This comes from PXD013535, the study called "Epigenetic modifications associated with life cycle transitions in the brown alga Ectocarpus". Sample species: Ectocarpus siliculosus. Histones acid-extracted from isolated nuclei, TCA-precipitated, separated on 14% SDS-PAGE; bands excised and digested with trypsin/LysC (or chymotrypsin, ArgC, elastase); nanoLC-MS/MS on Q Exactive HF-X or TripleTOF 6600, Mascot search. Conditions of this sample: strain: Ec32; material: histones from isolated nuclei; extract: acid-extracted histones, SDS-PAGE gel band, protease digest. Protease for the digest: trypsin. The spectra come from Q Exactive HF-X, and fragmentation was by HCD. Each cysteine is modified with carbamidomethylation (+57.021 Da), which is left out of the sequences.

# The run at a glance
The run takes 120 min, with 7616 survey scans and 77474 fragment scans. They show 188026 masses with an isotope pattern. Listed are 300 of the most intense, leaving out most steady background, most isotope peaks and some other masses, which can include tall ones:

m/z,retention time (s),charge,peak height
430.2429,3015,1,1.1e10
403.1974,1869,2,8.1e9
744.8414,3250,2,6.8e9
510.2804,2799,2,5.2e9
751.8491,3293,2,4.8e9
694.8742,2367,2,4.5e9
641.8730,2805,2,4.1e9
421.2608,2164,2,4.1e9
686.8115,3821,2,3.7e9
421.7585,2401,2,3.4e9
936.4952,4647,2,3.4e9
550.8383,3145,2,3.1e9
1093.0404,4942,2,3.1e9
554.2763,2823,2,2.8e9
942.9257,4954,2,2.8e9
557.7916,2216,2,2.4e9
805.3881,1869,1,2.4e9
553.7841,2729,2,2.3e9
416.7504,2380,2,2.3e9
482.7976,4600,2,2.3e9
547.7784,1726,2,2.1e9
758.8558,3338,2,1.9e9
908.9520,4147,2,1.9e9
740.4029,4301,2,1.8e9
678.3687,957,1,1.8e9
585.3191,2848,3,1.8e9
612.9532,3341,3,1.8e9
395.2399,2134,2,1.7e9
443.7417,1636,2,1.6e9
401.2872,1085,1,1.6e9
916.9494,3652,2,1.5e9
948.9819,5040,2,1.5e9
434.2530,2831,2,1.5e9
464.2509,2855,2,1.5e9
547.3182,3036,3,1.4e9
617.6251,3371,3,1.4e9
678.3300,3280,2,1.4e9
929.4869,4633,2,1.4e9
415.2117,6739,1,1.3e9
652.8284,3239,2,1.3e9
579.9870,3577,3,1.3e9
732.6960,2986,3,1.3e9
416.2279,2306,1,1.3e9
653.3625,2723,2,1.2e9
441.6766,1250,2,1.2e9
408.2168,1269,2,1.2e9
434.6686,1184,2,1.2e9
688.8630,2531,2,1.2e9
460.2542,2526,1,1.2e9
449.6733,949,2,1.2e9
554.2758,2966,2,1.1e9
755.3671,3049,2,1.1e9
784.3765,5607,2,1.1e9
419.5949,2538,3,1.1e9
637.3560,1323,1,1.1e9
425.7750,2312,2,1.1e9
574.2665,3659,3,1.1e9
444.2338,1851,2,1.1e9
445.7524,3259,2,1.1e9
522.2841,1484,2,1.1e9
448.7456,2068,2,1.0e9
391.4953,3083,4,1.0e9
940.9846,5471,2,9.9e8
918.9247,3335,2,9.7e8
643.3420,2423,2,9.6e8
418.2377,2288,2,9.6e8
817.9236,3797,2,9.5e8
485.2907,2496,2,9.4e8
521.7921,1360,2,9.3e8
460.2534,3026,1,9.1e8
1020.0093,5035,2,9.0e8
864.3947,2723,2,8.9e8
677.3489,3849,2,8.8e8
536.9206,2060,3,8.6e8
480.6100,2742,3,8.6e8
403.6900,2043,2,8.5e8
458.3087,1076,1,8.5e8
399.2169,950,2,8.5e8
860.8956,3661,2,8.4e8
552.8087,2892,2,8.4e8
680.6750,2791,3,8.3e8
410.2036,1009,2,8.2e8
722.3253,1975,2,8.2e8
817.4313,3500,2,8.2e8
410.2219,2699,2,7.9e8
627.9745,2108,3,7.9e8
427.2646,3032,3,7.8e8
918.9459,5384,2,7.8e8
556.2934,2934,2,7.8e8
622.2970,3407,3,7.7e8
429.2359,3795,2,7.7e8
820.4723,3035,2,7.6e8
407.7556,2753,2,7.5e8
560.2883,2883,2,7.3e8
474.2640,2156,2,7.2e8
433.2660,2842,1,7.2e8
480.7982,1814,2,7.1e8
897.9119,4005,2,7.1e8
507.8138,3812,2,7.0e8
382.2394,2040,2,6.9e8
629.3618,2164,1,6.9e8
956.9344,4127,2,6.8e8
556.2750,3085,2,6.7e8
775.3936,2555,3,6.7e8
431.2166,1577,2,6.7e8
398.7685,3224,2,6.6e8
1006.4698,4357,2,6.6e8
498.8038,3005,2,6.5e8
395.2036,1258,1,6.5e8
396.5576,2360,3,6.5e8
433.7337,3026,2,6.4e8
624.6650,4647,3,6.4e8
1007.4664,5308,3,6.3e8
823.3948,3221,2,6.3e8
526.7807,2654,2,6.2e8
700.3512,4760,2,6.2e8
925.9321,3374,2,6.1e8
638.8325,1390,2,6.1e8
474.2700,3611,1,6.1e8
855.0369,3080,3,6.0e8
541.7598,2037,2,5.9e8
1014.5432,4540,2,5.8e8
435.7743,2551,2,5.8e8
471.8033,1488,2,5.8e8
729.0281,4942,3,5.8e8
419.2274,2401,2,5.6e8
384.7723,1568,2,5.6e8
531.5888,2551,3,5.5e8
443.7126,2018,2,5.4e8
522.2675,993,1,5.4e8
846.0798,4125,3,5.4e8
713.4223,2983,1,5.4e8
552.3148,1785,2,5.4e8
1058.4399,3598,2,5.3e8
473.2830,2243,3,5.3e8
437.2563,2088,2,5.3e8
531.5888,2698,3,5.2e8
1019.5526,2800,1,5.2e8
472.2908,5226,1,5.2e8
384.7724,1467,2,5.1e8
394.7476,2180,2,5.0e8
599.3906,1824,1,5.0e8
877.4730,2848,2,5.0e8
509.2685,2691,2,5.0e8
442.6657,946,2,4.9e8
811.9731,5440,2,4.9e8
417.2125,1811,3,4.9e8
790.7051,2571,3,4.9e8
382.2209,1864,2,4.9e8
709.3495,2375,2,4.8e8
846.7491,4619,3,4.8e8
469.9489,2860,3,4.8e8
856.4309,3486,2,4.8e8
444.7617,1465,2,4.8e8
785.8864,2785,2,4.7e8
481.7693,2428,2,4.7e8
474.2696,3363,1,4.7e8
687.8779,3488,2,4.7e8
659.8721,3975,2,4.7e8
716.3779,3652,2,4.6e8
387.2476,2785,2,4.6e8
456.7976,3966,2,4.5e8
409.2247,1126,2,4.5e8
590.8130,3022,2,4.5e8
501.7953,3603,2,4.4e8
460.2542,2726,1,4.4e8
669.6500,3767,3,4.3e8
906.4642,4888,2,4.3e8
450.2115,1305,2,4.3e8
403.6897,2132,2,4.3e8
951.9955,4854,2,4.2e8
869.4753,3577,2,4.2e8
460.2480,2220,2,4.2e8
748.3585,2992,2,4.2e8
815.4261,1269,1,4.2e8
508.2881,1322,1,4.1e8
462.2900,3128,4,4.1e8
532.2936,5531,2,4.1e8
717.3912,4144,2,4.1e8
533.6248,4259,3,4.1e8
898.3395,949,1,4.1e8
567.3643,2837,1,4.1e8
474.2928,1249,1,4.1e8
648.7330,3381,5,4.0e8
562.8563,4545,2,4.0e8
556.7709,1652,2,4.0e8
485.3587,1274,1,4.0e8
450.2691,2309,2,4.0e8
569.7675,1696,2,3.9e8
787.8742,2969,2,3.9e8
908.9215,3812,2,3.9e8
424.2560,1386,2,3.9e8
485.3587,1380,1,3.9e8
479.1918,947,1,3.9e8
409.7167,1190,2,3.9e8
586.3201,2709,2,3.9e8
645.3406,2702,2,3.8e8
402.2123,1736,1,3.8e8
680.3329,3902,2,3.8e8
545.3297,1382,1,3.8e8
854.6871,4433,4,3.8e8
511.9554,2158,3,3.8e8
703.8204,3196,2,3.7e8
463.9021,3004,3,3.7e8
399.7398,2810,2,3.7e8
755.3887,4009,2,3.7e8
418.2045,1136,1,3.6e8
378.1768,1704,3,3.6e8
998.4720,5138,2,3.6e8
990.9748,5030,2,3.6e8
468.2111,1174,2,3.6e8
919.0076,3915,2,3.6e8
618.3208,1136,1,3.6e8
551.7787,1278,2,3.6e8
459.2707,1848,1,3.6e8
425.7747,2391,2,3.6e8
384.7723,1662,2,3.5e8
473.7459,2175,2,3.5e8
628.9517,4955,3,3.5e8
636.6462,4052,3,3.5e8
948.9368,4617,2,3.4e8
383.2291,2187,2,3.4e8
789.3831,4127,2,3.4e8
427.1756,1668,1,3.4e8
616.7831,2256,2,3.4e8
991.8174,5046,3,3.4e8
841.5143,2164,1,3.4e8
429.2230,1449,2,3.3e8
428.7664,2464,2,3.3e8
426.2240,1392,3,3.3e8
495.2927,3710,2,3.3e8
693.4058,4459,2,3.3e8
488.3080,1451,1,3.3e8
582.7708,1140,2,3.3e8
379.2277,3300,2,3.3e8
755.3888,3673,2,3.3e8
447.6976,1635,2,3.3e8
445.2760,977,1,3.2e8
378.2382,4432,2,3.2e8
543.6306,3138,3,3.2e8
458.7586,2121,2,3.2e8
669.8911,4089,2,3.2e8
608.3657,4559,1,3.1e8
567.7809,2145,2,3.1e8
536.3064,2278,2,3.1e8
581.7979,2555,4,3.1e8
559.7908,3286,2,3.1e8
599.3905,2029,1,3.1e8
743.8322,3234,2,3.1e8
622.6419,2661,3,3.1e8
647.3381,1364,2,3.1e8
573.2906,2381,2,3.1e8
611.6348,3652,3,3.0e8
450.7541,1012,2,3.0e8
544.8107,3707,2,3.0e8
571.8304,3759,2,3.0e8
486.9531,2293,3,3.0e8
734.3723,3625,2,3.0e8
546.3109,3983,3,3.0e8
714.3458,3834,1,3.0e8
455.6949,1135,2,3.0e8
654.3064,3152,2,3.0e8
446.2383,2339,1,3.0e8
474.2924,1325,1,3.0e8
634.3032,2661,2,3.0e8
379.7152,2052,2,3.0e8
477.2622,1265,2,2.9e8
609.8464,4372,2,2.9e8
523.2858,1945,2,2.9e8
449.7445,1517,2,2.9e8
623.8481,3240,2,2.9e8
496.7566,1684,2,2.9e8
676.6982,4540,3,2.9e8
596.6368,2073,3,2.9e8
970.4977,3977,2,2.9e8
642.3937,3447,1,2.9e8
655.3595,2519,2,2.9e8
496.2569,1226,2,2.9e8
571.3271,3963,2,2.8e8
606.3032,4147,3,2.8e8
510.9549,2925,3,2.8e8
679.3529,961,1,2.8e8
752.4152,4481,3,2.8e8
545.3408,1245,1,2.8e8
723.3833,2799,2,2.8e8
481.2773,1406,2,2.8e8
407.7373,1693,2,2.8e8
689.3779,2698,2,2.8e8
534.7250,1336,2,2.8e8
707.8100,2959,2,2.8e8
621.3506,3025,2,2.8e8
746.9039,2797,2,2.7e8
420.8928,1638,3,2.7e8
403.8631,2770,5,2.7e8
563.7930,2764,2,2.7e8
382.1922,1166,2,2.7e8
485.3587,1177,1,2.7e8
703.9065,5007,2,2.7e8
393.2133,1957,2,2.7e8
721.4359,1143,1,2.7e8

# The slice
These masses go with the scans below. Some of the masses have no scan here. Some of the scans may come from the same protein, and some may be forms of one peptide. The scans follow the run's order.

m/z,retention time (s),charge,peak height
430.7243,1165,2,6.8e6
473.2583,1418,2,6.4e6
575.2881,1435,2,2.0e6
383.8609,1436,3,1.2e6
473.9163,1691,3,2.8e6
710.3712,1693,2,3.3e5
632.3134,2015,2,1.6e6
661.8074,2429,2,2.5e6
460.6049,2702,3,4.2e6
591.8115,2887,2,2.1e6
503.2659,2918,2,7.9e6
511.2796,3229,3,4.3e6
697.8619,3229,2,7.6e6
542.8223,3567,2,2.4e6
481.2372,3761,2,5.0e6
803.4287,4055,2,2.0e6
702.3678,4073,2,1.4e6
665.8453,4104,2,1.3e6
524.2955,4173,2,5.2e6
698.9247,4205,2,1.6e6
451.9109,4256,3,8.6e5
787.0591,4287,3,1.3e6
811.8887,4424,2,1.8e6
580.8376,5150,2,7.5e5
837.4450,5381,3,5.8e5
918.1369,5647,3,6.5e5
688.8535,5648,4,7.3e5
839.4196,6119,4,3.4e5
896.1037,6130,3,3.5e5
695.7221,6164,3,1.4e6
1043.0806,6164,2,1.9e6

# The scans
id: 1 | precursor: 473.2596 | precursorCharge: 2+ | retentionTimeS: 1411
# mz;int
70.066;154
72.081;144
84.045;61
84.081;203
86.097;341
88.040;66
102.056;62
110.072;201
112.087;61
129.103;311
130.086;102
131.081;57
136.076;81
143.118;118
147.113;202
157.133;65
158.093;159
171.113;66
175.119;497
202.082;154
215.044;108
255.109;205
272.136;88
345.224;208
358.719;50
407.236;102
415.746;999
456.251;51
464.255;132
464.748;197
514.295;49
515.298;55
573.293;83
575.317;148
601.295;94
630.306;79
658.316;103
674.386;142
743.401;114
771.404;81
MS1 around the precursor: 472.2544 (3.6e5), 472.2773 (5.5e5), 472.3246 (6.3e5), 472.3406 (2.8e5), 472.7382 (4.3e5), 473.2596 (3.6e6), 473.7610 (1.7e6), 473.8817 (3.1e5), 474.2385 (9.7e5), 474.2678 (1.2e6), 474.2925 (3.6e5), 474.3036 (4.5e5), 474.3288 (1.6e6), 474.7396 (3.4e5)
Peak annotations: {"y1 +R": 175.119, "y3 +GI": 345.224, "y5 +TE": 575.317, "y6 +V": 674.386, "y7^2 +R": 415.746, "b2 +DR": 272.136, "b5 +VTE": 601.295, "b6 +G": 658.316, "b7 +I": 771.404, "y1-NH3": 158.093, "y7-NH3^2": 407.236, "b2-NH3": 255.109, "a1": 88.040, "a7": 743.401, "parent-H2O^2": 464.255, "parent-NH3^2": 464.748, "int. GI-CO": 143.118, "int. GI": 171.113, "immonium V": 72.081, "immonium E-H2O": 84.045, "immonium L/I": 86.097, "immonium E": 102.056, "immonium R-NH3": 112.087}
ID: DRVTEGIR (0.95)

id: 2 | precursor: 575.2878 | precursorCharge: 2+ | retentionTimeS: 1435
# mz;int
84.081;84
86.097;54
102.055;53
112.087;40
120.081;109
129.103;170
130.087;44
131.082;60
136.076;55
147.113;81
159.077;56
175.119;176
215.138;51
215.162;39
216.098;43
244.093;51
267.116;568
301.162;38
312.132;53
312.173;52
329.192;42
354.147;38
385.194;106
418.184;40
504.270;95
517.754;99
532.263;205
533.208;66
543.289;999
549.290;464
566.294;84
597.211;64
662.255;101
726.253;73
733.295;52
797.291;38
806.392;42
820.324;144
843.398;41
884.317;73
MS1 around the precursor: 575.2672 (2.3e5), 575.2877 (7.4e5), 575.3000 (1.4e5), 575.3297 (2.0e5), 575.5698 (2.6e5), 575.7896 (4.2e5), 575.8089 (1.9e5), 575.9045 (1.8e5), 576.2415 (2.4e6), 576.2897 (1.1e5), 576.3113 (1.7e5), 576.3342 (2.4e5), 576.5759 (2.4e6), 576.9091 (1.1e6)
Peak annotations: {"y1 +R": 175.119, "b3-NH3": 312.132, "a3": 301.162, "parent-CH4SO^2": 543.289, "immonium L/I": 86.097, "immonium E": 102.055, "immonium R-NH3": 112.087}
ID: GRDM[Oxidation]ELVSAR (0.60); or anything else (0.40)

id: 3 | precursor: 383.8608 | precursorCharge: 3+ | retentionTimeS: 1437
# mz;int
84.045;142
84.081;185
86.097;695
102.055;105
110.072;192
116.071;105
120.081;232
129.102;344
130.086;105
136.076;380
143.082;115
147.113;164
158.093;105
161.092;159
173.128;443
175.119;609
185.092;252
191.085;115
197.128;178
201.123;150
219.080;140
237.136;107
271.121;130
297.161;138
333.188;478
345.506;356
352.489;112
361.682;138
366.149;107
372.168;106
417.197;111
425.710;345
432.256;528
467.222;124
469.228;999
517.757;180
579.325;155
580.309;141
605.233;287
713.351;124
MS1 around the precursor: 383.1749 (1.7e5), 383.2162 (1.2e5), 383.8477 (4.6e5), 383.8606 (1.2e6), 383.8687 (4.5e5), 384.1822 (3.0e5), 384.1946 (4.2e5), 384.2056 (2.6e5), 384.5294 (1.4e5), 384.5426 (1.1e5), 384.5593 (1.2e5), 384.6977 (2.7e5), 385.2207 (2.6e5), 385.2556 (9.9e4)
Peak annotations: {"y1 +R": 175.119, "y3 +SA": 333.188, "y4 +V": 432.256, "b5": 605.233, "y1-NH3": 158.093, "immonium E-H2O": 84.045, "immonium L/I": 86.097, "immonium E": 102.055}
ID: GRDM[Oxidation]ELVSAR (0.90)

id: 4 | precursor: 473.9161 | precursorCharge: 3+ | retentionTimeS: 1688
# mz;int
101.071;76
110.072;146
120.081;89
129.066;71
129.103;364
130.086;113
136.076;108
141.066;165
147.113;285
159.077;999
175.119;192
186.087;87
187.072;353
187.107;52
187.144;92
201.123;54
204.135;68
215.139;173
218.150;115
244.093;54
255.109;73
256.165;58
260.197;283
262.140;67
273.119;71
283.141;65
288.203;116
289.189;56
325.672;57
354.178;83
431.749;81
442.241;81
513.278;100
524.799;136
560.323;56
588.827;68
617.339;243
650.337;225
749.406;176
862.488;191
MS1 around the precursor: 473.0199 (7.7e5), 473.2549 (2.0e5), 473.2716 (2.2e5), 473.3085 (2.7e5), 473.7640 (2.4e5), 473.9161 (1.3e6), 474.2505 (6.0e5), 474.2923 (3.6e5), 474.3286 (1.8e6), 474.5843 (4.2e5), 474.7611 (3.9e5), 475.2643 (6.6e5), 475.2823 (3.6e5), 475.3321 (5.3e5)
Peak annotations: {"y1 +K": 147.113, "y2 +A": 218.150, "y4 +SH": 442.241, "y5 +A": 513.278, "y6 +H": 650.337, "y6^2": 325.672, "y7 +V": 749.406, "y8 +L": 862.488, "y8^2": 431.749, "y10^2 +SV": 524.799, "y11^2 +A": 560.323, "y12^2 +G": 588.827, "y13^2 +G": 617.339, "b2 +DA": 187.072, "b3 +G": 244.093, "y1-H2O": 129.103, "y1-NH3": 130.086, "y2-NH3": 201.123, "a2": 159.077, "int. AG-CO": 101.071, "int. AG": 129.066, "int. AGG": 186.087, "int. SV": 187.107, "int. GGAS": 273.119, "immonium H": 110.072}
ID: DAGGASVLVHASHAK (0.99)

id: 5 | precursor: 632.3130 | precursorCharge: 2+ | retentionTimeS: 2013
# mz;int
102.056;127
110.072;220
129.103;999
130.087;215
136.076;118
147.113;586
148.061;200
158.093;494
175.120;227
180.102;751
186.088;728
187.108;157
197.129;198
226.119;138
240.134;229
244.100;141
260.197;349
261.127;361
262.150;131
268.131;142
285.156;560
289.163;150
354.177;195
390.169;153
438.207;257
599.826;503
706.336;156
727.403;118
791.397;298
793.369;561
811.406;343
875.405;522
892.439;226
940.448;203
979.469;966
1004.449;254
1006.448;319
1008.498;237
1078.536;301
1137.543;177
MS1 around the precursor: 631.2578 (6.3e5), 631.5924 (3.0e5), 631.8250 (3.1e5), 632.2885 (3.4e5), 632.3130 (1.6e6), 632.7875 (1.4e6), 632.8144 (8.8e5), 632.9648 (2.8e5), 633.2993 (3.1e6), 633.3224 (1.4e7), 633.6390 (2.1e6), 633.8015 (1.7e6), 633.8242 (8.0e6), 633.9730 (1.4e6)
Peak annotations: {"y1 +R": 175.120, "y2 +S": 262.150, "y6": 706.336, "y7 +S": 793.369, "y8 +V": 892.439, "y9 +S": 979.469, "y10 +V": 1078.536, "b2 +NA": 186.088, "b3 +V": 285.156, "y8-NH3": 875.405, "y8-NH3^2": 438.207, "b3-NH3": 268.131, "b4-H2O": 354.177, "a2": 158.093, "int. VS": 187.108, "immonium E": 102.056}
ID: NAVSVSSEVESR (0.99)

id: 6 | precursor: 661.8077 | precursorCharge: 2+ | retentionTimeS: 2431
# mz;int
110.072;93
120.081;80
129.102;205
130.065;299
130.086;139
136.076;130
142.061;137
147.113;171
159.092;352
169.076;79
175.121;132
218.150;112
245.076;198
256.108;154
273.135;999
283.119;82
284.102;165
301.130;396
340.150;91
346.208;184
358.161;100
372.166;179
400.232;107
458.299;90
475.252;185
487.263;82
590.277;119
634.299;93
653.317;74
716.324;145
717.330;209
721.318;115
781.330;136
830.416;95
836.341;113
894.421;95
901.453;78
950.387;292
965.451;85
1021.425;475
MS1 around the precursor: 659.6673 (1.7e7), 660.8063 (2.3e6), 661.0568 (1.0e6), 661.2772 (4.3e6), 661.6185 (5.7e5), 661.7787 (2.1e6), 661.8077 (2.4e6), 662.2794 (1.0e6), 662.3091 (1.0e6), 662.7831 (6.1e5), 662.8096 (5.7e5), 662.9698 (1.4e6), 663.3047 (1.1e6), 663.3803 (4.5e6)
Peak annotations: {"y1 +R": 175.121, "y4 +PGA": 400.232, "y5 +S": 487.263, "y6 +M[Oxidation]": 634.299, "y7 +M[Oxidation]": 781.330, "y8 +L": 894.421, "y9 +A": 965.451, "b2 +ED": 245.076, "b3 +I": 358.161, "b7": 836.341, "y8-CH4SO": 830.416, "y9-CH4SO": 901.453, "b3-H2O": 340.150}
ID: EDIALM[Oxidation]M[Oxidation]SPGAR (0.99)
Probable co-eluting peptide: NWANDMDEGAAK [z=2] - y1 147.113, y2 218.150, b2 301.130, y4 346.208, b3 372.166, y5 475.252, y6 590.277, y7 721.318, y9 950.387, y10 1021.425

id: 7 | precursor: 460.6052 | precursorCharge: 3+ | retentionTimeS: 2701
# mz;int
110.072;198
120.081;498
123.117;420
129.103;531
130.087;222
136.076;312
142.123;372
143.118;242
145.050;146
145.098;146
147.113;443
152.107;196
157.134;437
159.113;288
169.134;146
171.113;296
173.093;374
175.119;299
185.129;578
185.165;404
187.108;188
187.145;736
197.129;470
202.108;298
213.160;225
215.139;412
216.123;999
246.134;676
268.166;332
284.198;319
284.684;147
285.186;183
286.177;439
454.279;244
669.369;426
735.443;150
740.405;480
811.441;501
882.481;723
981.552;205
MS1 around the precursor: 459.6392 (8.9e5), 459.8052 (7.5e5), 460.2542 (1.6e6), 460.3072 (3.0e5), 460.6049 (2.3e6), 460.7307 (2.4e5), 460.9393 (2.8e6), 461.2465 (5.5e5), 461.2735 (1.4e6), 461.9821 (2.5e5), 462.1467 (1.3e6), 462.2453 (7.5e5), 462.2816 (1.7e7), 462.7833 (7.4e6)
Peak annotations: {"y1 +K": 147.113, "y4 +GHL": 454.279, "y6 +SQ": 669.369, "y7 +A": 740.405, "y8 +A": 811.441, "y9 +A": 882.481, "y10 +V": 981.552, "b2 +LT": 215.139, "b3 +A": 286.177, "y1-H2O": 129.103, "y1-NH3": 130.087, "b2-H2O": 197.129, "b3-H2O": 268.166, "a2": 187.145, "int. ALV": 284.198, "immonium H": 110.072}
ID: LTALVAAASQGHLK (0.99)

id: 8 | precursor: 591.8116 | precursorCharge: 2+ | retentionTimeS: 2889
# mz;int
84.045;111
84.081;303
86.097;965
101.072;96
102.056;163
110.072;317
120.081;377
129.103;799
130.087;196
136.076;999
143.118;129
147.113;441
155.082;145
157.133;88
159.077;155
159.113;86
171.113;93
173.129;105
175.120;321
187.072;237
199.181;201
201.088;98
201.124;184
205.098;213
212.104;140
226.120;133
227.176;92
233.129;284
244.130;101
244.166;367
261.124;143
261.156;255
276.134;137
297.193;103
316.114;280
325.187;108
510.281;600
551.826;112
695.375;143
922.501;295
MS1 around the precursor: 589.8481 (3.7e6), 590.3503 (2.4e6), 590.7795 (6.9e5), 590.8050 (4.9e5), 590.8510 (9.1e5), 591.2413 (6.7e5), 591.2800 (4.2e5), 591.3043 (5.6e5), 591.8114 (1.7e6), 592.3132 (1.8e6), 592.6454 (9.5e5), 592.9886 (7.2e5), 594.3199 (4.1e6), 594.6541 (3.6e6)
Peak annotations: {"y1 +K": 147.113, "y2 +N": 261.156, "y6": 695.375, "y9 +GGL": 922.501, "y10^2 +P": 510.281, "b2 +YP": 261.124, "y1-H2O": 129.103, "y1-NH3": 130.087, "y2-NH3": 244.130, "a2": 233.129, "int. GL-CO": 143.118, "int. PG": 155.082, "int. GL": 171.113, "int. PGG": 212.104, "int. PGGL": 325.187, "immonium K-NH3": 84.081, "immonium L/I": 86.097, "immonium Y": 136.076}
ID: YPGGLATYVNK (0.99)

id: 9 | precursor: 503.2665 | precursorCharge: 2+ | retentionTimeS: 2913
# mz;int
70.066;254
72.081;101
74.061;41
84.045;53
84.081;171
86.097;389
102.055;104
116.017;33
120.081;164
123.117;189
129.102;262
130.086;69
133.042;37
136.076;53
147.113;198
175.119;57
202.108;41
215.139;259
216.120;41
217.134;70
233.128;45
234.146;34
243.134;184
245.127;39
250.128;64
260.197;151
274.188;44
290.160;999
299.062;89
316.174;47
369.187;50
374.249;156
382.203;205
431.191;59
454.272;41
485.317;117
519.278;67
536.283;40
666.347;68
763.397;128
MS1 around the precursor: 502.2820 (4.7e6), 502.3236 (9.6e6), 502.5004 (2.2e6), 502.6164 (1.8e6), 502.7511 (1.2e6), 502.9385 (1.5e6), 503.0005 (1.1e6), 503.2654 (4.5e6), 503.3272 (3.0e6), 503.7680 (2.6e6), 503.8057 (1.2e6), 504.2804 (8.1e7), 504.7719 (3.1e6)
Peak annotations: {"y1 +K": 147.113, "y2 +S": 234.146, "y5 +ADV": 519.278, "y6 +F": 666.347, "y7 +P": 763.397, "y7^2": 382.203, "b2 +LE": 243.134, "y1-H2O": 129.102, "y1-NH3": 130.086, "a2": 215.139, "int. PF-CO": 217.134, "int. PF": 245.127, "int. PFAD": 431.191, "immonium P": 70.066, "immonium V": 72.081, "immonium E-H2O": 84.045, "immonium K-NH3": 84.081, "immonium L/I": 86.097, "immonium E": 102.055, "immonium F": 120.081}
ID: LEPFADVSK (0.99)

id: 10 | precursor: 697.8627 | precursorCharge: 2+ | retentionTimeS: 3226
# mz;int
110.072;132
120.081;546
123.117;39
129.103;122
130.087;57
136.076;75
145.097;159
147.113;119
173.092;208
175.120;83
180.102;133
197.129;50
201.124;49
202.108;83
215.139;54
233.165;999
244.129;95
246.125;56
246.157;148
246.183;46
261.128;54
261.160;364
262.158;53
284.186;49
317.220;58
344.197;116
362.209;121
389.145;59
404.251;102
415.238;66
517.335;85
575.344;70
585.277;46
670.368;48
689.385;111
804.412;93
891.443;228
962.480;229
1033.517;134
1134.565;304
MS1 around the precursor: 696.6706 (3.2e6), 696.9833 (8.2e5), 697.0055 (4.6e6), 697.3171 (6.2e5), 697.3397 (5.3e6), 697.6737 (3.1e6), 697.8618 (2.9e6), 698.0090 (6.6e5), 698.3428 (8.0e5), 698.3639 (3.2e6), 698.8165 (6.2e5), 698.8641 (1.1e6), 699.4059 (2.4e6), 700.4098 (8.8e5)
Peak annotations: {"y1 +K": 147.113, "y2 +V": 246.183, "y3 +A": 317.220, "y4 +S": 404.251, "y5 +L": 517.335, "y7 +GD": 689.385, "y8 +D": 804.412, "y9 +S": 891.443, "y10 +A": 962.480, "y11 +A": 1033.517, "y12 +T": 1134.565, "b2 +FI": 261.160, "b3 +T": 362.209, "y1-H2O": 129.103, "y1-NH3": 130.087, "b3-H2O": 344.197, "b4-H2O": 415.238, "a2": 233.165, "int. TA-CO": 145.097, "int. TA": 173.092, "int. IT-H2O": 197.129, "int. LS": 201.124, "int. IT": 215.139, "int. TAA": 244.129, "immonium F": 120.081}
ID: FITAASDGDLSAVK (0.99)

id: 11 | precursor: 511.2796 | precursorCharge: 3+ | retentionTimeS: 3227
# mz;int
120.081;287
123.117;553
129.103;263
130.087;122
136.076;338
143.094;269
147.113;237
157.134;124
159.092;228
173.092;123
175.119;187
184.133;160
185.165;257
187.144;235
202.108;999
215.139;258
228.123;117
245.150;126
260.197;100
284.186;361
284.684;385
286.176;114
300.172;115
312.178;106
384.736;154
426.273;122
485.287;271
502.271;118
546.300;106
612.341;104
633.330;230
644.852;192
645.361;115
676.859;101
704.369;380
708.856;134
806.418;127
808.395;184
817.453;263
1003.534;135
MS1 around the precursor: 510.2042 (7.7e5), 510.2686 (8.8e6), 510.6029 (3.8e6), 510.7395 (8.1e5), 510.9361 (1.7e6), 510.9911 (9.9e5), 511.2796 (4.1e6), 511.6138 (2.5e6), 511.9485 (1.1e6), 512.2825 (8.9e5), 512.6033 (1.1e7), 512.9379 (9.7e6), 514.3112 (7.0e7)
Peak annotations: {"y1 +K": 147.113, "y5": 546.300, "y6 +S": 633.330, "y7 +A": 704.369, "y8 +L": 817.453, "y9 +W": 1003.534, "y9^2": 502.271, "y12^2 +TAL": 644.852, "y1-H2O": 129.103, "y1-NH3": 130.087, "int. TAL": 286.176, "immonium W": 159.092}
ID: SGVTALWLASGEGRK (0.99)

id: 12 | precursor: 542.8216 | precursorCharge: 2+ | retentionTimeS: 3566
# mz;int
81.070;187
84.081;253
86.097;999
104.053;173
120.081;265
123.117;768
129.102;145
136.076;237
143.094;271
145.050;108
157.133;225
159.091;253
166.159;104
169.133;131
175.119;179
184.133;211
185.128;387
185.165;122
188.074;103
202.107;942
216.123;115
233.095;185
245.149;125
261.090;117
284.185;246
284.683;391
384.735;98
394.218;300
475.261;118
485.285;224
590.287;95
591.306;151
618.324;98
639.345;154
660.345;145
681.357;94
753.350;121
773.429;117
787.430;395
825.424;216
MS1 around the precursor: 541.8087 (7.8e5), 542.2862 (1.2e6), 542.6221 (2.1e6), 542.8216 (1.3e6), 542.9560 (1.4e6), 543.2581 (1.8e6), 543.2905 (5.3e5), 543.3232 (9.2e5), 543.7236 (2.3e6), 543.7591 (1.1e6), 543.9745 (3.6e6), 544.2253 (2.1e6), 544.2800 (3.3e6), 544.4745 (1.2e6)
Peak annotations: {"y1 +R": 175.119, "y5": 591.306, "y7 +PV": 787.430, "y7^2": 394.218, "b2 +LA": 185.128, "a2": 157.133, "immonium L/I": 86.097}
ID: LALPVEVSTR (0.90)
Probable co-eluting peptide: RAEGFVLVYDVSNR [z=3] - y4 475.261, y5 590.287, b6 660.345, y6 753.350, b7 773.429

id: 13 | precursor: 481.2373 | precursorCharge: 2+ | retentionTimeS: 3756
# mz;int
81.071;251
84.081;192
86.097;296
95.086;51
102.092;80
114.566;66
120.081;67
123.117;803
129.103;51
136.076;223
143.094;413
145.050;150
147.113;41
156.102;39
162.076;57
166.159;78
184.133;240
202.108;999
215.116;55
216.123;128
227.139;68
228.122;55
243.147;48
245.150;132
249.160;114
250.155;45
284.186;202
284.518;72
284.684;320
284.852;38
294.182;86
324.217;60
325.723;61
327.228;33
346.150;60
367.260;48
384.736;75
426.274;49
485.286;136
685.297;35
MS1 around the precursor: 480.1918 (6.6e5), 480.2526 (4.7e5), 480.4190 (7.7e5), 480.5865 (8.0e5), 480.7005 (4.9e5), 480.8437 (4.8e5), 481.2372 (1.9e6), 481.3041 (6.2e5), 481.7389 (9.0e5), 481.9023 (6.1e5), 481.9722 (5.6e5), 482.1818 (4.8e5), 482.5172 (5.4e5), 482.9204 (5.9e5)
Peak annotations: {"y1 +K": 147.113, "y2 +F": 294.182, "y1-H2O": 129.103, "a2": 249.160, "immonium K-NH3": 84.081, "immonium L/I": 86.097, "immonium F": 120.081, "immonium Y": 136.076}
ID: LYDFEFK (0.90)

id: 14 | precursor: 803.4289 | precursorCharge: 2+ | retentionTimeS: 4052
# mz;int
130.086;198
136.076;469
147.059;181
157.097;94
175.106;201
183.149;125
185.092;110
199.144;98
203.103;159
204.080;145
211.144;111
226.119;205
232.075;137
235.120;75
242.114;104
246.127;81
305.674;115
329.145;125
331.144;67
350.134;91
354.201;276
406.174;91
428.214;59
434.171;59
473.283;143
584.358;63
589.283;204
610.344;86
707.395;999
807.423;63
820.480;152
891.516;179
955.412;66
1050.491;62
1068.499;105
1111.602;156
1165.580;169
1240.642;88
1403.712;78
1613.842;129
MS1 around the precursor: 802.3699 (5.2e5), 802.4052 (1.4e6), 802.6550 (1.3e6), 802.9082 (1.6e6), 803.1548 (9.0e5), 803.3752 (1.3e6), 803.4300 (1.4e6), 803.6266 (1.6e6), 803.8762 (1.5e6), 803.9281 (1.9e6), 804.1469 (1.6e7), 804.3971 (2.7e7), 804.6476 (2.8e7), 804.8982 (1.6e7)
Peak annotations: {"y11": 1165.580, "b2 +VV": 199.144}
ID: VVLEPSFATSTADLR (0.60); or anything else (0.40)

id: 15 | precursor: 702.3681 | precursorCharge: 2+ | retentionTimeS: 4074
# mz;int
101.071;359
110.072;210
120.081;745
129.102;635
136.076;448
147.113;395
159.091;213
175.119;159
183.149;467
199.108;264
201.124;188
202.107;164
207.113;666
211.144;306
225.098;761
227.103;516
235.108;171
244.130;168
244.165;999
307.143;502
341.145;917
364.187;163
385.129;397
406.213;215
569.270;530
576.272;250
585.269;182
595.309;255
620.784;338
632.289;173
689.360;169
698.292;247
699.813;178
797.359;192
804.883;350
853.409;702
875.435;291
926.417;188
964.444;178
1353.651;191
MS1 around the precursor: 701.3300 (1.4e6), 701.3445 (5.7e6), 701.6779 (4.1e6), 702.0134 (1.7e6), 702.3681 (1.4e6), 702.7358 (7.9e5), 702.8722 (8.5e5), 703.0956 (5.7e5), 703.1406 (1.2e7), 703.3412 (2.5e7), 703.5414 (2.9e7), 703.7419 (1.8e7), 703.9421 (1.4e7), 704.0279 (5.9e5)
Relative to scan 11, the neutral mass is about 128.10 Da lighter. Moved by the same mass: scan 11's y7 to 576.272 (y6 here), y8 to 689.360 (y7 here), y9 to 875.435 (y8 here).
Peak annotations: {"y1 +R": 175.119, "y6": 576.272, "y7 +L": 689.360, "y8 +W": 875.435, "b3 +SGV": 244.130, "immonium W": 159.091}
ID: SGVTALWLASGEGR (0.90)
Probable co-eluting peptide: SHCIAEVEKDAIPENLPPLTADFAEDKDVCK [z=5] - y1 147.113, b2 225.098, y2 307.143, b3 385.129, y3 406.213, b6 698.292, b7 797.359, y8 964.444, b12 1353.651

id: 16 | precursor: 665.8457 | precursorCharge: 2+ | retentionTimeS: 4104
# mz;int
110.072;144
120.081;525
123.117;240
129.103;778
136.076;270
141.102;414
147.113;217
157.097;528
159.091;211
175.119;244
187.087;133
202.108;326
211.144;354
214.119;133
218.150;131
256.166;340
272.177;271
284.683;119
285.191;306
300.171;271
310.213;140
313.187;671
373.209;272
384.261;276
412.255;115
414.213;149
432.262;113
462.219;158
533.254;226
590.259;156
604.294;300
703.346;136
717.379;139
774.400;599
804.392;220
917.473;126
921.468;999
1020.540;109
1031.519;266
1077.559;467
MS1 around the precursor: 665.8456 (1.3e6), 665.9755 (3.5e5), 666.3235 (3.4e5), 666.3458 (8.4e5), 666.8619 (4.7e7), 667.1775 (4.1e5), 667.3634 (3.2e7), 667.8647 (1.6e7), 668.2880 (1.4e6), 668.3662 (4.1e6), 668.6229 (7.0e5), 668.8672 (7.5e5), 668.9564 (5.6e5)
Peak annotations: {"y1 +K": 147.113, "y3 +PE": 373.209, "y5 +GC": 590.259, "y6 +L": 703.346, "y7 +T": 804.392, "y8 +L": 917.473, "y9 +N": 1031.519, "b2 +LW": 300.171, "b3 +N": 414.213, "y1-H2O": 129.103, "a2": 272.177, "immonium W": 159.091}
ID: LWNLTLGCPEK (0.99)

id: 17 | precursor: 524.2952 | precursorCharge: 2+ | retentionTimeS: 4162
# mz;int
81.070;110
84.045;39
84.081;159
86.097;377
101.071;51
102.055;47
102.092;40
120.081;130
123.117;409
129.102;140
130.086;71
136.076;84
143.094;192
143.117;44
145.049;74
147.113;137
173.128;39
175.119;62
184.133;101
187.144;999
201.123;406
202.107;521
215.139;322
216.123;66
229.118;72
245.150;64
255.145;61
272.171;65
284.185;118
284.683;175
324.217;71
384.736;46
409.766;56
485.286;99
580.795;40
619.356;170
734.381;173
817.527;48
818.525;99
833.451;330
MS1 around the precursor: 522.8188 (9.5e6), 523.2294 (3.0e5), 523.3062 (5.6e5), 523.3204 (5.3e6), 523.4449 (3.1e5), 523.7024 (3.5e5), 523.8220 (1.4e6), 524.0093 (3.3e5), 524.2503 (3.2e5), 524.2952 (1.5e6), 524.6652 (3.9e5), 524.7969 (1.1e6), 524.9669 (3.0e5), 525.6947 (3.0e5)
Peak annotations: {"y1 +R": 175.119, "y2 +P": 272.171, "y5 +SFL": 619.356, "y6 +D": 734.381, "y7 +V": 833.451, "b2 +TI": 215.139, "y2-NH3": 255.145, "a2": 187.144, "immonium L/I": 86.097, "immonium F": 120.081}
ID: TIVDSFLPR (0.99)

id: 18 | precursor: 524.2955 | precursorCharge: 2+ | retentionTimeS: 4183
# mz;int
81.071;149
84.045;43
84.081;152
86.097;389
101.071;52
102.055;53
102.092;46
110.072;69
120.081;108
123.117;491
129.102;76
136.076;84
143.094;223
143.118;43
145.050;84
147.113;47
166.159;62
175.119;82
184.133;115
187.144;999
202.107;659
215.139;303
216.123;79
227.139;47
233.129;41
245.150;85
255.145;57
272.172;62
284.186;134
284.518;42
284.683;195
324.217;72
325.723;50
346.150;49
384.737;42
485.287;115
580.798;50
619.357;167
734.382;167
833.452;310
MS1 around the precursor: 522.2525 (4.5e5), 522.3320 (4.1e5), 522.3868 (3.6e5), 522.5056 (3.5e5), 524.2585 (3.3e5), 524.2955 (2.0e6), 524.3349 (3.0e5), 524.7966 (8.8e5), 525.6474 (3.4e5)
Same precursor as scan 17 and at about the same time. The peaks in common include scan 17's b2, y1, y2, y5, y6 and y7.
Peak annotations: {"y1 +R": 175.119, "y2 +P": 272.172, "y5 +SFL": 619.357, "y6 +D": 734.382, "y7 +V": 833.452, "b2 +TI": 215.139, "y2-NH3": 255.145, "a2": 187.144, "immonium L/I": 86.097, "immonium F": 120.081}
ID: TIVDSFLPR (0.99)

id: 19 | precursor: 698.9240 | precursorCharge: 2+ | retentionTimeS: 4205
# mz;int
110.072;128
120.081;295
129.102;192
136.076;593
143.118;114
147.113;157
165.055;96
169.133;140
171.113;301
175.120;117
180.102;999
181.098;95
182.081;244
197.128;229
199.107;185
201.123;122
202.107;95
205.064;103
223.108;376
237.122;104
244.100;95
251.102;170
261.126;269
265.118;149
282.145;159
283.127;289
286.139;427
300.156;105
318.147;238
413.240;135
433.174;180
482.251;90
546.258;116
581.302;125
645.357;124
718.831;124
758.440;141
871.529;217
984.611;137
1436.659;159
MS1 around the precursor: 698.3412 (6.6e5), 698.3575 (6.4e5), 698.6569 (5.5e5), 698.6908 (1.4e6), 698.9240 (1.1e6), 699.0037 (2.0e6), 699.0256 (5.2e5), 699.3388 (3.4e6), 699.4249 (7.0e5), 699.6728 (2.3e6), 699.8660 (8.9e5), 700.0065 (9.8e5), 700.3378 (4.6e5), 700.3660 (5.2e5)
Peak annotations: {"y1 +K": 147.113, "y6": 645.357, "y7 +L": 758.440, "y8 +L": 871.529, "y9 +I": 984.611, "b2 +PT": 199.107, "b3 +T": 300.156, "b4 +L": 413.240, "y1-H2O": 129.102, "b2-H2O": 181.098, "b3-H2O": 282.145, "a2": 171.113}
ID: PTTLILLTNSPVK (0.99)

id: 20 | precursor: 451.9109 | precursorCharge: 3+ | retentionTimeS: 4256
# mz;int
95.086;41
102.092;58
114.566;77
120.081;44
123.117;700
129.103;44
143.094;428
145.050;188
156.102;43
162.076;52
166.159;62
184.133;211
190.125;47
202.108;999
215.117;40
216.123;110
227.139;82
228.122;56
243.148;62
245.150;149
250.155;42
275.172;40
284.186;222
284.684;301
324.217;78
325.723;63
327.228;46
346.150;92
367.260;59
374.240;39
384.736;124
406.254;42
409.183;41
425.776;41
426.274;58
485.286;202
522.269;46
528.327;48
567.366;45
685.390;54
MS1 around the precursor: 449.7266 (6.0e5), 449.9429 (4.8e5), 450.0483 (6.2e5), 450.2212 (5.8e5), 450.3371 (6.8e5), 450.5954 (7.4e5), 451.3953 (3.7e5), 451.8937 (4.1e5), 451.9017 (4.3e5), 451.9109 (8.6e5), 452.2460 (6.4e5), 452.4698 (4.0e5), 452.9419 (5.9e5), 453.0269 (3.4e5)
Peak annotations: {"y3 +GAK": 275.172, "y4 +V": 374.240, "b4": 409.183, "b5 +I": 522.269, "y1-H2O": 129.103}
ID: GHVDIVDMLVGAK (0.90)

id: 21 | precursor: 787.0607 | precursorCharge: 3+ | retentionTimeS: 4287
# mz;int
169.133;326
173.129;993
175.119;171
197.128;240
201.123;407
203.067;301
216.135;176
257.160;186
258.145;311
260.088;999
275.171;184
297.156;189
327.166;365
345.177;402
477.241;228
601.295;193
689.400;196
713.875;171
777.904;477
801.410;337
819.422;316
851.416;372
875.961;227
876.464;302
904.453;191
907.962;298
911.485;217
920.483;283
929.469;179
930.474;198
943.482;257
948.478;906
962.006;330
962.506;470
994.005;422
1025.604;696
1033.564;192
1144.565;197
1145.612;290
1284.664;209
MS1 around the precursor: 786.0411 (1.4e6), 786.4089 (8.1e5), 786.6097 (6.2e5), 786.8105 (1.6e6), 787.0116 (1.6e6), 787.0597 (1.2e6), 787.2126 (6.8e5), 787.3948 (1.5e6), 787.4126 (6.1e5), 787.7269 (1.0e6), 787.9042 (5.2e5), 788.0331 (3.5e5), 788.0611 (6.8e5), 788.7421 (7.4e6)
Peak annotations: {"y9": 1033.564, "y12 +GGH": 1284.664, "y14^2 +AA": 713.875, "y16^2 +GA": 777.904, "y17^2 +M[Oxidation]": 851.416, "y18^2 +L": 907.962, "y19^2 +A": 943.482, "y20^2 +T": 994.005, "b2 +SD": 203.067, "b3 +G": 260.088, "y17-CH4SO^2": 819.422, "y18-CH4SO^2": 875.961, "y19-CH4SO^2": 911.485, "y20-CH4SO^2": 962.006, "y18-CH4SO^2 M+1": 876.464, "y20-CH4SO^2 M+1": 962.506}
ID: SDGITALM[Oxidation]GAAAGGHGEVVEM[Oxidation]LLK (0.90)
Probable co-eluting peptide: TVEDRVTFPVNFNIQHNFEVSSQSKPAQIELVQK [z=5] - b2 201.123, y2 275.171, b5 601.295, b7 801.410, b8 948.478, y9 1025.604

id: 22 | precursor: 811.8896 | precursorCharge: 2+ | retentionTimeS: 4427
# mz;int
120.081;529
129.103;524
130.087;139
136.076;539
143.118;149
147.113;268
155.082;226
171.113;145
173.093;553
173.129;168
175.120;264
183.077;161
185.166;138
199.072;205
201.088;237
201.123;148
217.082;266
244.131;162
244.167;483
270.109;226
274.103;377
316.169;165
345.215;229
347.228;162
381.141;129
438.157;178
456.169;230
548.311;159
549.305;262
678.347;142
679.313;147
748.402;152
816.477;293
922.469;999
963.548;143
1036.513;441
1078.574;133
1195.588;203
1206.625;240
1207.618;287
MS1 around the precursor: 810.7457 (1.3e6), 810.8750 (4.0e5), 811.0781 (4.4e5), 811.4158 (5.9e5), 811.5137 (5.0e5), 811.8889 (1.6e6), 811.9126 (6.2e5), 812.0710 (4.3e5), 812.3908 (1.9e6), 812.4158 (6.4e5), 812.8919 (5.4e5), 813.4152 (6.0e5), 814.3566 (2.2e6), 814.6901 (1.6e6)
Peak annotations: {"y1 +K": 147.113, "y2 +P": 244.167, "y3 +T": 345.215, "y5 +GF": 549.305, "y6 +E": 678.347, "y8 +PF": 922.469, "y9 +N": 1036.513, "y11 +GL": 1206.625, "b2 +EA": 201.088, "y1-H2O": 129.103, "y1-NH3": 130.087, "b2-H2O": 183.077, "b3-H2O": 270.109, "b5-H2O": 456.169, "a2": 173.093, "int. GL-CO": 143.118, "int. GL": 171.113, "int. SE-H2O": 199.072, "int. SE": 217.082, "int. SEG": 274.103, "int. PFEGFT": 679.313, "immonium F": 120.081, "y11 M+1": 1207.618}
ID: EASEGLNPFEGFTPK (0.99)

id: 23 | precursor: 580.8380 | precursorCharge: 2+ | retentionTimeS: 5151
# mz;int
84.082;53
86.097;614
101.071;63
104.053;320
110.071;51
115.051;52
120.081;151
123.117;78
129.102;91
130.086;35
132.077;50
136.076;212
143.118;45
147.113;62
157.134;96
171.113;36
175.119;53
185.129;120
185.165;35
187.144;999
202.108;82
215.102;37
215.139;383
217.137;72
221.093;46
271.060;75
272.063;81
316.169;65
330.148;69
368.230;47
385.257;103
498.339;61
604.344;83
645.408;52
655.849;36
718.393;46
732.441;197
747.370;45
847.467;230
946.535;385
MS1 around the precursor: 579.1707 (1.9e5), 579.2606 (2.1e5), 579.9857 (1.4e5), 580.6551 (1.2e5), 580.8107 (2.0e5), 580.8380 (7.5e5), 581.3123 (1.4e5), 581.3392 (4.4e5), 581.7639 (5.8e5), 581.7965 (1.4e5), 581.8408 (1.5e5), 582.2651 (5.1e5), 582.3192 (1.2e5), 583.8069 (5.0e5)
Against scan 18, this peptide measures about 113.09 Da heavier. Shared peaks include scan 18's b2. Moved by the same mass: that scan's y2 to 385.257 (y3 here), y5 to 732.441 (y6 here), y6 to 847.467 (y7 here), y7 to 946.535 (y8 here).
Peak annotations: {"y3 +PRL": 385.257, "y4 +L": 498.339, "y5 +F": 645.408, "y6 +S": 732.441, "y7 +D": 847.467, "y8 +V": 946.535, "b2 +TI": 215.139, "y3-NH3": 368.230, "a2": 187.144, "int. VD": 215.102, "immonium L/I": 86.097, "immonium F": 120.081}
ID: TIVDSFLPRL (0.99)

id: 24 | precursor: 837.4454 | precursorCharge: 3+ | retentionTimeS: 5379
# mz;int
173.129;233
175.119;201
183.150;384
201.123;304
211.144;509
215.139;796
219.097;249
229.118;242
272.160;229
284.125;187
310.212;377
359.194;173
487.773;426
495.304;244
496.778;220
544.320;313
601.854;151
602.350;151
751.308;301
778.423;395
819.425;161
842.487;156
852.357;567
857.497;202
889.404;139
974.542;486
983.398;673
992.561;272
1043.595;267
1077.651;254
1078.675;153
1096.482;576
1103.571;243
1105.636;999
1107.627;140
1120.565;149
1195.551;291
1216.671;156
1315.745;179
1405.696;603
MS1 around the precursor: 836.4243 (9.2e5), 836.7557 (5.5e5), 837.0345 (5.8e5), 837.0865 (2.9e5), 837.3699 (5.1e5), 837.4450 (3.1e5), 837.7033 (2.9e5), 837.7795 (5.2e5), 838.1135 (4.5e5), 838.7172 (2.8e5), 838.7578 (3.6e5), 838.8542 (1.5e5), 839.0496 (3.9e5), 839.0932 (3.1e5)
Peak annotations: {"y7": 751.308, "y8 +T": 852.357, "y9 +M": 983.398, "y10 +I": 1096.482, "y11 +V": 1195.551, "y13 +PL": 1405.696, "b5": 495.304, "b8 +PAD": 778.423, "b10 +LT": 992.561, "b10^2": 496.778, "b11 +L": 1105.636, "b12^2 +P": 601.854, "y2-NH3": 201.123, "b3-H2O^2": 175.119, "b10-H2O": 974.542, "b10-H2O^2": 487.773, "b11-H2O^2": 544.320, "int. LP-CO": 183.150, "int. LP": 211.144, "int. LT": 215.139, "int. DL": 229.118, "int. PAD": 284.125, "int. PLV": 310.212, "b12^2 M+1": 602.350}
ID: RLPGAPADLTLPLVIMTSDDTDAK (0.90)

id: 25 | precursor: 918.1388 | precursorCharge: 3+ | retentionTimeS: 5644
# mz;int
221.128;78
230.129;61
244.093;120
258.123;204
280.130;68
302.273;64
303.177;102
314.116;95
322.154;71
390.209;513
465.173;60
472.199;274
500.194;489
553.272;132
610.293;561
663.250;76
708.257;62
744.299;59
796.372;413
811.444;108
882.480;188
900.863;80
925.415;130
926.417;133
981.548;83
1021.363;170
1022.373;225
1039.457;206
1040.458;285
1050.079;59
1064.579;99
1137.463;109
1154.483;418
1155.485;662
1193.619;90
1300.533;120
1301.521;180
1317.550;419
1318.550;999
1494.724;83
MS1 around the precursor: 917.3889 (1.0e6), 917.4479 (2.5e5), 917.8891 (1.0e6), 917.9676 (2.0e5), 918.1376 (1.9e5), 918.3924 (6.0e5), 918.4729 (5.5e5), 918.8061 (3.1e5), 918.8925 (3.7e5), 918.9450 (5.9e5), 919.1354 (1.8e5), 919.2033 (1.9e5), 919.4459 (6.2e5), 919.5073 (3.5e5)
Against scan 7, this peptide measures about 1372.60 Da heavier. Recurring here: scan 7's y8, y9 and y10.
Peak annotations: {"y8": 811.444, "y9 +A": 882.480, "y10 +V": 981.548}
ID: DGLDVNSQDWDKLTALVAAASQGHLK (0.60); or anything else (0.40)

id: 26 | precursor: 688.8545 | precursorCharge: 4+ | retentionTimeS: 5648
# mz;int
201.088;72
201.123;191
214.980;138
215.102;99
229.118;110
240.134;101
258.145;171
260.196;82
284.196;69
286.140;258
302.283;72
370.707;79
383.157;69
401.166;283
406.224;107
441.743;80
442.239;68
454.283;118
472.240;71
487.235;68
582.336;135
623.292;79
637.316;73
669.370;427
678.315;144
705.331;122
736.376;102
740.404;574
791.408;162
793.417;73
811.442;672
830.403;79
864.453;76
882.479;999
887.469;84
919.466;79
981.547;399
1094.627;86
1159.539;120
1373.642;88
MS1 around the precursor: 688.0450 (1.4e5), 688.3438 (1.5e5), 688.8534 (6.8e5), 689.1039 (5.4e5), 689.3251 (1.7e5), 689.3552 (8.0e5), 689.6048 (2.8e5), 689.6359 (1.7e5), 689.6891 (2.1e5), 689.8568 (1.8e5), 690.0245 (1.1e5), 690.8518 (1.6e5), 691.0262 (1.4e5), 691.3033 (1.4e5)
Compared with scan 7, this peptide measures about 1372.60 Da heavier. The peaks in common include that scan's y4, y6, y7, y8, y9 and y10.
Peak annotations: {"y2 +LK": 260.196, "y4 +GH": 454.283, "y5 +Q": 582.336, "y6 +S": 669.370, "y7 +A": 740.404, "y7^2": 370.707, "y8 +A": 811.442, "y8^2": 406.224, "y9 +A": 882.479, "y9^2": 441.743, "y10 +V": 981.547, "y11 +L": 1094.627, "b3 +DGL": 286.140, "b4 +D": 401.166, "b4-H2O": 383.157, "a3": 258.145, "int. LD-CO": 201.123, "int. DV": 215.102, "int. LD": 229.118, "int. ALV": 284.196}
ID: DGLDVNSQDWDKLTALVAAASQGHLK (0.90)

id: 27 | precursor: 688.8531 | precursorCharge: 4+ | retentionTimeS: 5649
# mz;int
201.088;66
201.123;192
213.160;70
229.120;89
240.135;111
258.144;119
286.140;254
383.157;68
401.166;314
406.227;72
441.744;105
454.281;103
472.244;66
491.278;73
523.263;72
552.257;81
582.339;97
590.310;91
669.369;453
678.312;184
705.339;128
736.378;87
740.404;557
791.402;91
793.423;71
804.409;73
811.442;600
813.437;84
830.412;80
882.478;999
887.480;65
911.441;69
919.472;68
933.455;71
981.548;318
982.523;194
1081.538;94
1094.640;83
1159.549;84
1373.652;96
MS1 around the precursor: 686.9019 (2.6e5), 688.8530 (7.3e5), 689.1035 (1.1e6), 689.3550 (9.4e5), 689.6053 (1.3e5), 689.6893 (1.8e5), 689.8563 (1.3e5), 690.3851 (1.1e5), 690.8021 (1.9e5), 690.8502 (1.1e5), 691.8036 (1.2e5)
Same precursor as scan 26 and at about the same time. Recurring here: that scan's y6, y7, y8, y8^2, y9, y9^2, y10 and y11.
Peak annotations: {"y4": 454.281, "y5 +Q": 582.339, "y6 +S": 669.369, "y7 +A": 740.404, "y8 +A": 811.442, "y8^2": 406.227, "y9 +A": 882.478, "y9^2": 441.744, "y10 +V": 981.548, "y10^2": 491.278, "y11 +L": 1094.640, "b3 +DGL": 286.140, "b4 +D": 401.166, "y8-H2O": 793.423, "b4-H2O": 383.157, "a3": 258.144, "int. LD-CO": 201.123, "int. LV": 213.160, "int. LD": 229.120}
ID: DGLDVNSQDWDKLTALVAAASQGHLK (0.90)

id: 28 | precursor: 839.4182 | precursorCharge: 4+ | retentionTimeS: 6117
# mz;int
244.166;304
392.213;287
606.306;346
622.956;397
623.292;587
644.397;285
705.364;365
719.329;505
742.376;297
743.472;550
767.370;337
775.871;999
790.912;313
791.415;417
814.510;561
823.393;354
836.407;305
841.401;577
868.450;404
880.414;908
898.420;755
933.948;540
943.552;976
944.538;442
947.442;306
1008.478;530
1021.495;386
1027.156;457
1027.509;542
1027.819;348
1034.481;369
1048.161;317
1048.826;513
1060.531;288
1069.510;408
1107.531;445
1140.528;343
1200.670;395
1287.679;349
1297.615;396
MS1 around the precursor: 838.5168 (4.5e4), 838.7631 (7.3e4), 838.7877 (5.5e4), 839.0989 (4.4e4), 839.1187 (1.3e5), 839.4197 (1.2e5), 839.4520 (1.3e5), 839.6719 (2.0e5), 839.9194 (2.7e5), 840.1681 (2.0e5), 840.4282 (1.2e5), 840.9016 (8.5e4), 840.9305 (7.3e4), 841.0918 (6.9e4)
Peak annotations: {"y6": 644.397, "y7 +V": 743.472, "y8 +A": 814.510, "y9 +E": 943.552, "y12 +GSL": 1200.670, "b15^2": 719.329, "b16^2 +L": 775.871, "b17^2 +M": 841.401, "b18^2 +N": 898.420, "b19^2 +A": 933.948, "b19^3": 622.956, "b31^3": 1008.478, "b16-NH3^2": 767.370, "b24-H2O^2": 1140.528, "b19^3 M+1": 623.292}
ID: AGAEVGAKDHDDVTALMNAAESGSLEAVEALLAK at M+1 (0.90)

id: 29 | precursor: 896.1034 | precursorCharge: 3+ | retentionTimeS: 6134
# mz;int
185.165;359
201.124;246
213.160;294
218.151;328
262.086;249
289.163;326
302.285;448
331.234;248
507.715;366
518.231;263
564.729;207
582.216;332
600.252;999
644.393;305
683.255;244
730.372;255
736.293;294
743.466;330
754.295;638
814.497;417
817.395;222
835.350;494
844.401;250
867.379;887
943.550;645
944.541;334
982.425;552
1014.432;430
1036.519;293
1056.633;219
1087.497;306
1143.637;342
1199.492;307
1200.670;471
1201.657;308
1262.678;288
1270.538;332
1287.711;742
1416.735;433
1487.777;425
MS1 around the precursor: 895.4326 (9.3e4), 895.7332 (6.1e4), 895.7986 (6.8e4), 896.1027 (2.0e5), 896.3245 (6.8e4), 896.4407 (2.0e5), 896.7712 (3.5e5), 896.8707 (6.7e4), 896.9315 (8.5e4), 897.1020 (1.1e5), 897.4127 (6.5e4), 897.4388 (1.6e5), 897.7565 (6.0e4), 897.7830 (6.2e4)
Peak annotations: {"y2 +AK": 218.151, "y3 +L": 331.234, "y6 +EAL": 644.393, "y7 +V": 743.466, "y8 +A": 814.497, "y9 +E": 943.550, "y10 +L": 1056.633, "y12 +GS": 1200.670, "y13 +S": 1287.711, "y14 +E": 1416.735, "y15 +A": 1487.777, "b5": 582.216, "b6 +T": 683.255, "b7 +A": 754.295, "b8 +L": 867.379, "b9 +M[Oxidation]": 1014.432, "b9^2": 507.715, "b10^2 +N": 564.729, "b11 +A": 1199.492, "b11^2": 600.252, "b12 +A": 1270.538, "y2-NH3": 201.124, "b7-H2O": 736.293, "int. M[Oxidation]N": 262.086}
ID: DHDDVTALM[Oxidation]NAAESGSLEAVEALLAK (0.99)

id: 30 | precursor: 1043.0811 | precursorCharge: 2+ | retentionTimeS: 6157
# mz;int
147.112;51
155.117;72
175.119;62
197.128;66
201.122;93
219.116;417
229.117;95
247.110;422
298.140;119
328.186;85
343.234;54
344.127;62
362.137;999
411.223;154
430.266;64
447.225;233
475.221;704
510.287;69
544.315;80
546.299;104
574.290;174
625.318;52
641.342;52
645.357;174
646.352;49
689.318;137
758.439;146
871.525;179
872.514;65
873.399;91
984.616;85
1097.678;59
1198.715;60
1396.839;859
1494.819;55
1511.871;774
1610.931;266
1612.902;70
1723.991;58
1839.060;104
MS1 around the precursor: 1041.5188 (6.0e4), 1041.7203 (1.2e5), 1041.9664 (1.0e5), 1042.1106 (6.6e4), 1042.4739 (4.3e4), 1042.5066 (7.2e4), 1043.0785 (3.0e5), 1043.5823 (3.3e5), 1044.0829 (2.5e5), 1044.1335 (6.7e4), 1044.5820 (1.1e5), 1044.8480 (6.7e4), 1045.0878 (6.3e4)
Relative to scan 19, the neutral mass is about 688.31 Da heavier. The peaks in common include that scan's y1, y6, y7, y8 and y9.
Peak annotations: {"y1 +K": 147.112, "y3 +PV": 343.234, "y4 +S": 430.266, "y5 +N": 544.315, "y6 +T": 645.357, "y7 +L": 758.439, "y8 +L": 871.525, "y9 +I": 984.616, "y13": 1396.839, "y14 +D": 1511.871, "y15 +V": 1610.931, "y17 +DL": 1839.060, "b2 +M[Oxidation]V": 247.110, "b3 +D": 362.137, "b4 +L": 475.221, "b5 +V": 574.290, "b6 +D": 689.318, "b3-CH4SO": 298.140, "b3-H2O": 344.127, "b4-CH4SO": 411.223, "b6-CH4SO": 625.318, "a2": 219.116, "a4": 447.225, "a5": 546.299, "int. PV": 197.128, "int. DL-CO": 201.122, "int. DL": 229.117, "int. VDL": 328.186}
ID: M[Oxidation]VDLVDPTTLILLTNSPVK (0.99)

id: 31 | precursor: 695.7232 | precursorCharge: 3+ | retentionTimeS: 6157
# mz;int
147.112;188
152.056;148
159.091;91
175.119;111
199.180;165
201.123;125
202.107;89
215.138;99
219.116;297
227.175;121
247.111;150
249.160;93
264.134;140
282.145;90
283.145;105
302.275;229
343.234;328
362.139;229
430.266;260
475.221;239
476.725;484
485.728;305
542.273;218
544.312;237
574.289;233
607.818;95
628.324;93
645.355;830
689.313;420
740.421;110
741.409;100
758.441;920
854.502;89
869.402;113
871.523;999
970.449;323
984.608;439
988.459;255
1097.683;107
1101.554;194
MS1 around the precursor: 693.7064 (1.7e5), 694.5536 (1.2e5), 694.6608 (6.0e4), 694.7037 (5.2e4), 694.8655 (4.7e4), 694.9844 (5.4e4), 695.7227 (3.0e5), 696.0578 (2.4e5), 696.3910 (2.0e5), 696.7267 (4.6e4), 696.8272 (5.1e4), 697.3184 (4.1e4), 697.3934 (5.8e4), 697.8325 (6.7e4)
Same neutral mass as scan 30, in a different charge state and at about the same time. The peaks in common include scan 30's y1, y3, y4, y5, y6, y7, y8 and y9.
Peak annotations: {"y1 +K": 147.112, "y3 +PV": 343.234, "y4 +S": 430.266, "y5 +N": 544.312, "y6 +T": 645.355, "y7 +L": 758.441, "y8 +L": 871.523, "y9 +I": 984.608, "y10 +L": 1097.683, "b2 +M[Oxidation]V": 247.111, "b3 +D": 362.139, "b4 +L": 475.221, "b5 +V": 574.289, "b6 +D": 689.313, "b9 +PTT": 988.459, "b10 +L": 1101.554, "y6-NH3": 628.324, "y7-H2O": 740.421, "y7-NH3": 741.409, "y8-NH3": 854.502, "b8-H2O": 869.402, "b9-H2O": 970.449, "a2": 219.116, "int. LI-CO": 199.180, "int. TL": 215.138, "int. LI": 227.175}
ID: M[Oxidation]VDLVDPTTLILLTNSPVK (0.99)

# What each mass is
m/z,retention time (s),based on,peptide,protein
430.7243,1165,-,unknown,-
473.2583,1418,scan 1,DRVTEGIR,Photosystem II oxygen evolution complex protein PsbP (D8LJF7)
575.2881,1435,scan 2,GRDM[Oxidation]ELVSAR (uncertain),"Photosystem II oxygen evolution complex protein PsbP (D8LJF7), if the peptide is right"
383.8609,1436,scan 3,GRDM[Oxidation]ELVSAR,Photosystem II oxygen evolution complex protein PsbP (D8LJF7)
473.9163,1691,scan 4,DAGGASVLVHASHAK,Ankyrin repeat protein (D7FMW2)
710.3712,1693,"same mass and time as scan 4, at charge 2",DAGGASVLVHASHAK,Ankyrin repeat protein (D7FMW2)
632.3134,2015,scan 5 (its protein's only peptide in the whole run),NAVSVSSEVESR,CPC17 (rests on one peptide)
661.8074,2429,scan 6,EDIALM[Oxidation]M[Oxidation]SPGAR,Ankyrin repeat protein (D7FMW2)
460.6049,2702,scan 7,LTALVAAASQGHLK,Ankyrin repeat protein (D7FMW2)
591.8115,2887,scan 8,YPGGLATYVNK,UTP-monosaccharide-1-phosphate uridylyltransferase (D8LCQ2)
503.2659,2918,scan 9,LEPFADVSK,Photosystem II oxygen evolution complex protein PsbP (D8LJF7)
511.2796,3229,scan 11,SGVTALWLASGEGRK,Ankyrin repeat protein (D7FMW2)
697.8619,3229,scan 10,FITAASDGDLSAVK,Ankyrin repeat protein (D7FMW2)
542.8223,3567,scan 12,LALPVEVSTR,UTP-monosaccharide-1-phosphate uridylyltransferase (D8LCQ2)
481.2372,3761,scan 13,LYDFEFK,Photosystem II oxygen evolution complex protein PsbP (D8LJF7)
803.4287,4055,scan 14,VVLEPSFATSTADLR (uncertain),"UTP-monosaccharide-1-phosphate uridylyltransferase (D8LCQ2), if the peptide is right"
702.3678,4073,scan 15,SGVTALWLASGEGR,Ankyrin repeat protein (D7FMW2)
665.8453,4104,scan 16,LWNLTLGCPEK,Photosystem II oxygen evolution complex protein PsbP (D8LJF7)
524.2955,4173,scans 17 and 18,TIVDSFLPR,Photosystem II oxygen evolution complex protein PsbP (D8LJF7)
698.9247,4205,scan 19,PTTLILLTNSPVK,Photosystem II oxygen evolution complex protein PsbP (D8LJF7)
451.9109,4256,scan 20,GHVDIVDMLVGAK,Ankyrin repeat protein (D7FMW2)
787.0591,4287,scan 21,SDGITALM[Oxidation]GAAAGGHGEVVEM[Oxidation]LLK,Ankyrin repeat protein (D7FMW2)
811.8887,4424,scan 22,EASEGLNPFEGFTPK,UTP-monosaccharide-1-phosphate uridylyltransferase (D8LCQ2)
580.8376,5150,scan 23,TIVDSFLPRL,Photosystem II oxygen evolution complex protein PsbP (D8LJF7)
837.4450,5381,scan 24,RLPGAPADLTLPLVIMTSDDTDAK,UTP-monosaccharide-1-phosphate uridylyltransferase (D8LCQ2)
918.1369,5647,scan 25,DGLDVNSQDWDKLTALVAAASQGHLK (uncertain),"Ankyrin repeat protein (D7FMW2), if the peptide is right"
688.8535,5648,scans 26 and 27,DGLDVNSQDWDKLTALVAAASQGHLK,Ankyrin repeat protein (D7FMW2)
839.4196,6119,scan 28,AGAEVGAKDHDDVTALMNAAESGSLEAVEALLAK at M+1,Ankyrin repeat protein (D7FMW2)
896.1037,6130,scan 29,DHDDVTALM[Oxidation]NAAESGSLEAVEALLAK,Ankyrin repeat protein (D7FMW2)
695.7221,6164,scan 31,M[Oxidation]VDLVDPTTLILLTNSPVK,Photosystem II oxygen evolution complex protein PsbP (D8LJF7)
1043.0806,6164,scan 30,M[Oxidation]VDLVDPTTLILLTNSPVK,Photosystem II oxygen evolution complex protein PsbP (D8LJF7)

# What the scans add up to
- Scans 1, 3, 9, 13, 16, 17, 18, 19, 23, 30 and 31: 9 peptides of Photosystem II oxygen evolution complex protein PsbP (Esi_0254_0023, D8LJF7). These scans cover residues 90-98, 122-140, 161-185, 202-212 and 223-232 of its 232 residues. Scan 2 may belong here too.
- Scans 4, 6, 7, 10, 11, 15, 20, 21, 26, 27, 28 and 29: 11 peptides of Ankyrin repeat protein (Esi_0171_0041, D7FMW2). These scans cover residues 160-185, 190-215, 266-280, 298-355, 660-674 and 711-723 of its 857 residues. Scan 25 may belong here too.
- Scans 8, 12, 22 and 24: 4 peptides of UTP-monosaccharide-1-phosphate uridylyltransferase (Esi_0011_0150, D8LCQ2). These scans cover residues 149-159, 166-180, 228-237 and 257-280 of its 713 residues. Scan 14 may belong here too.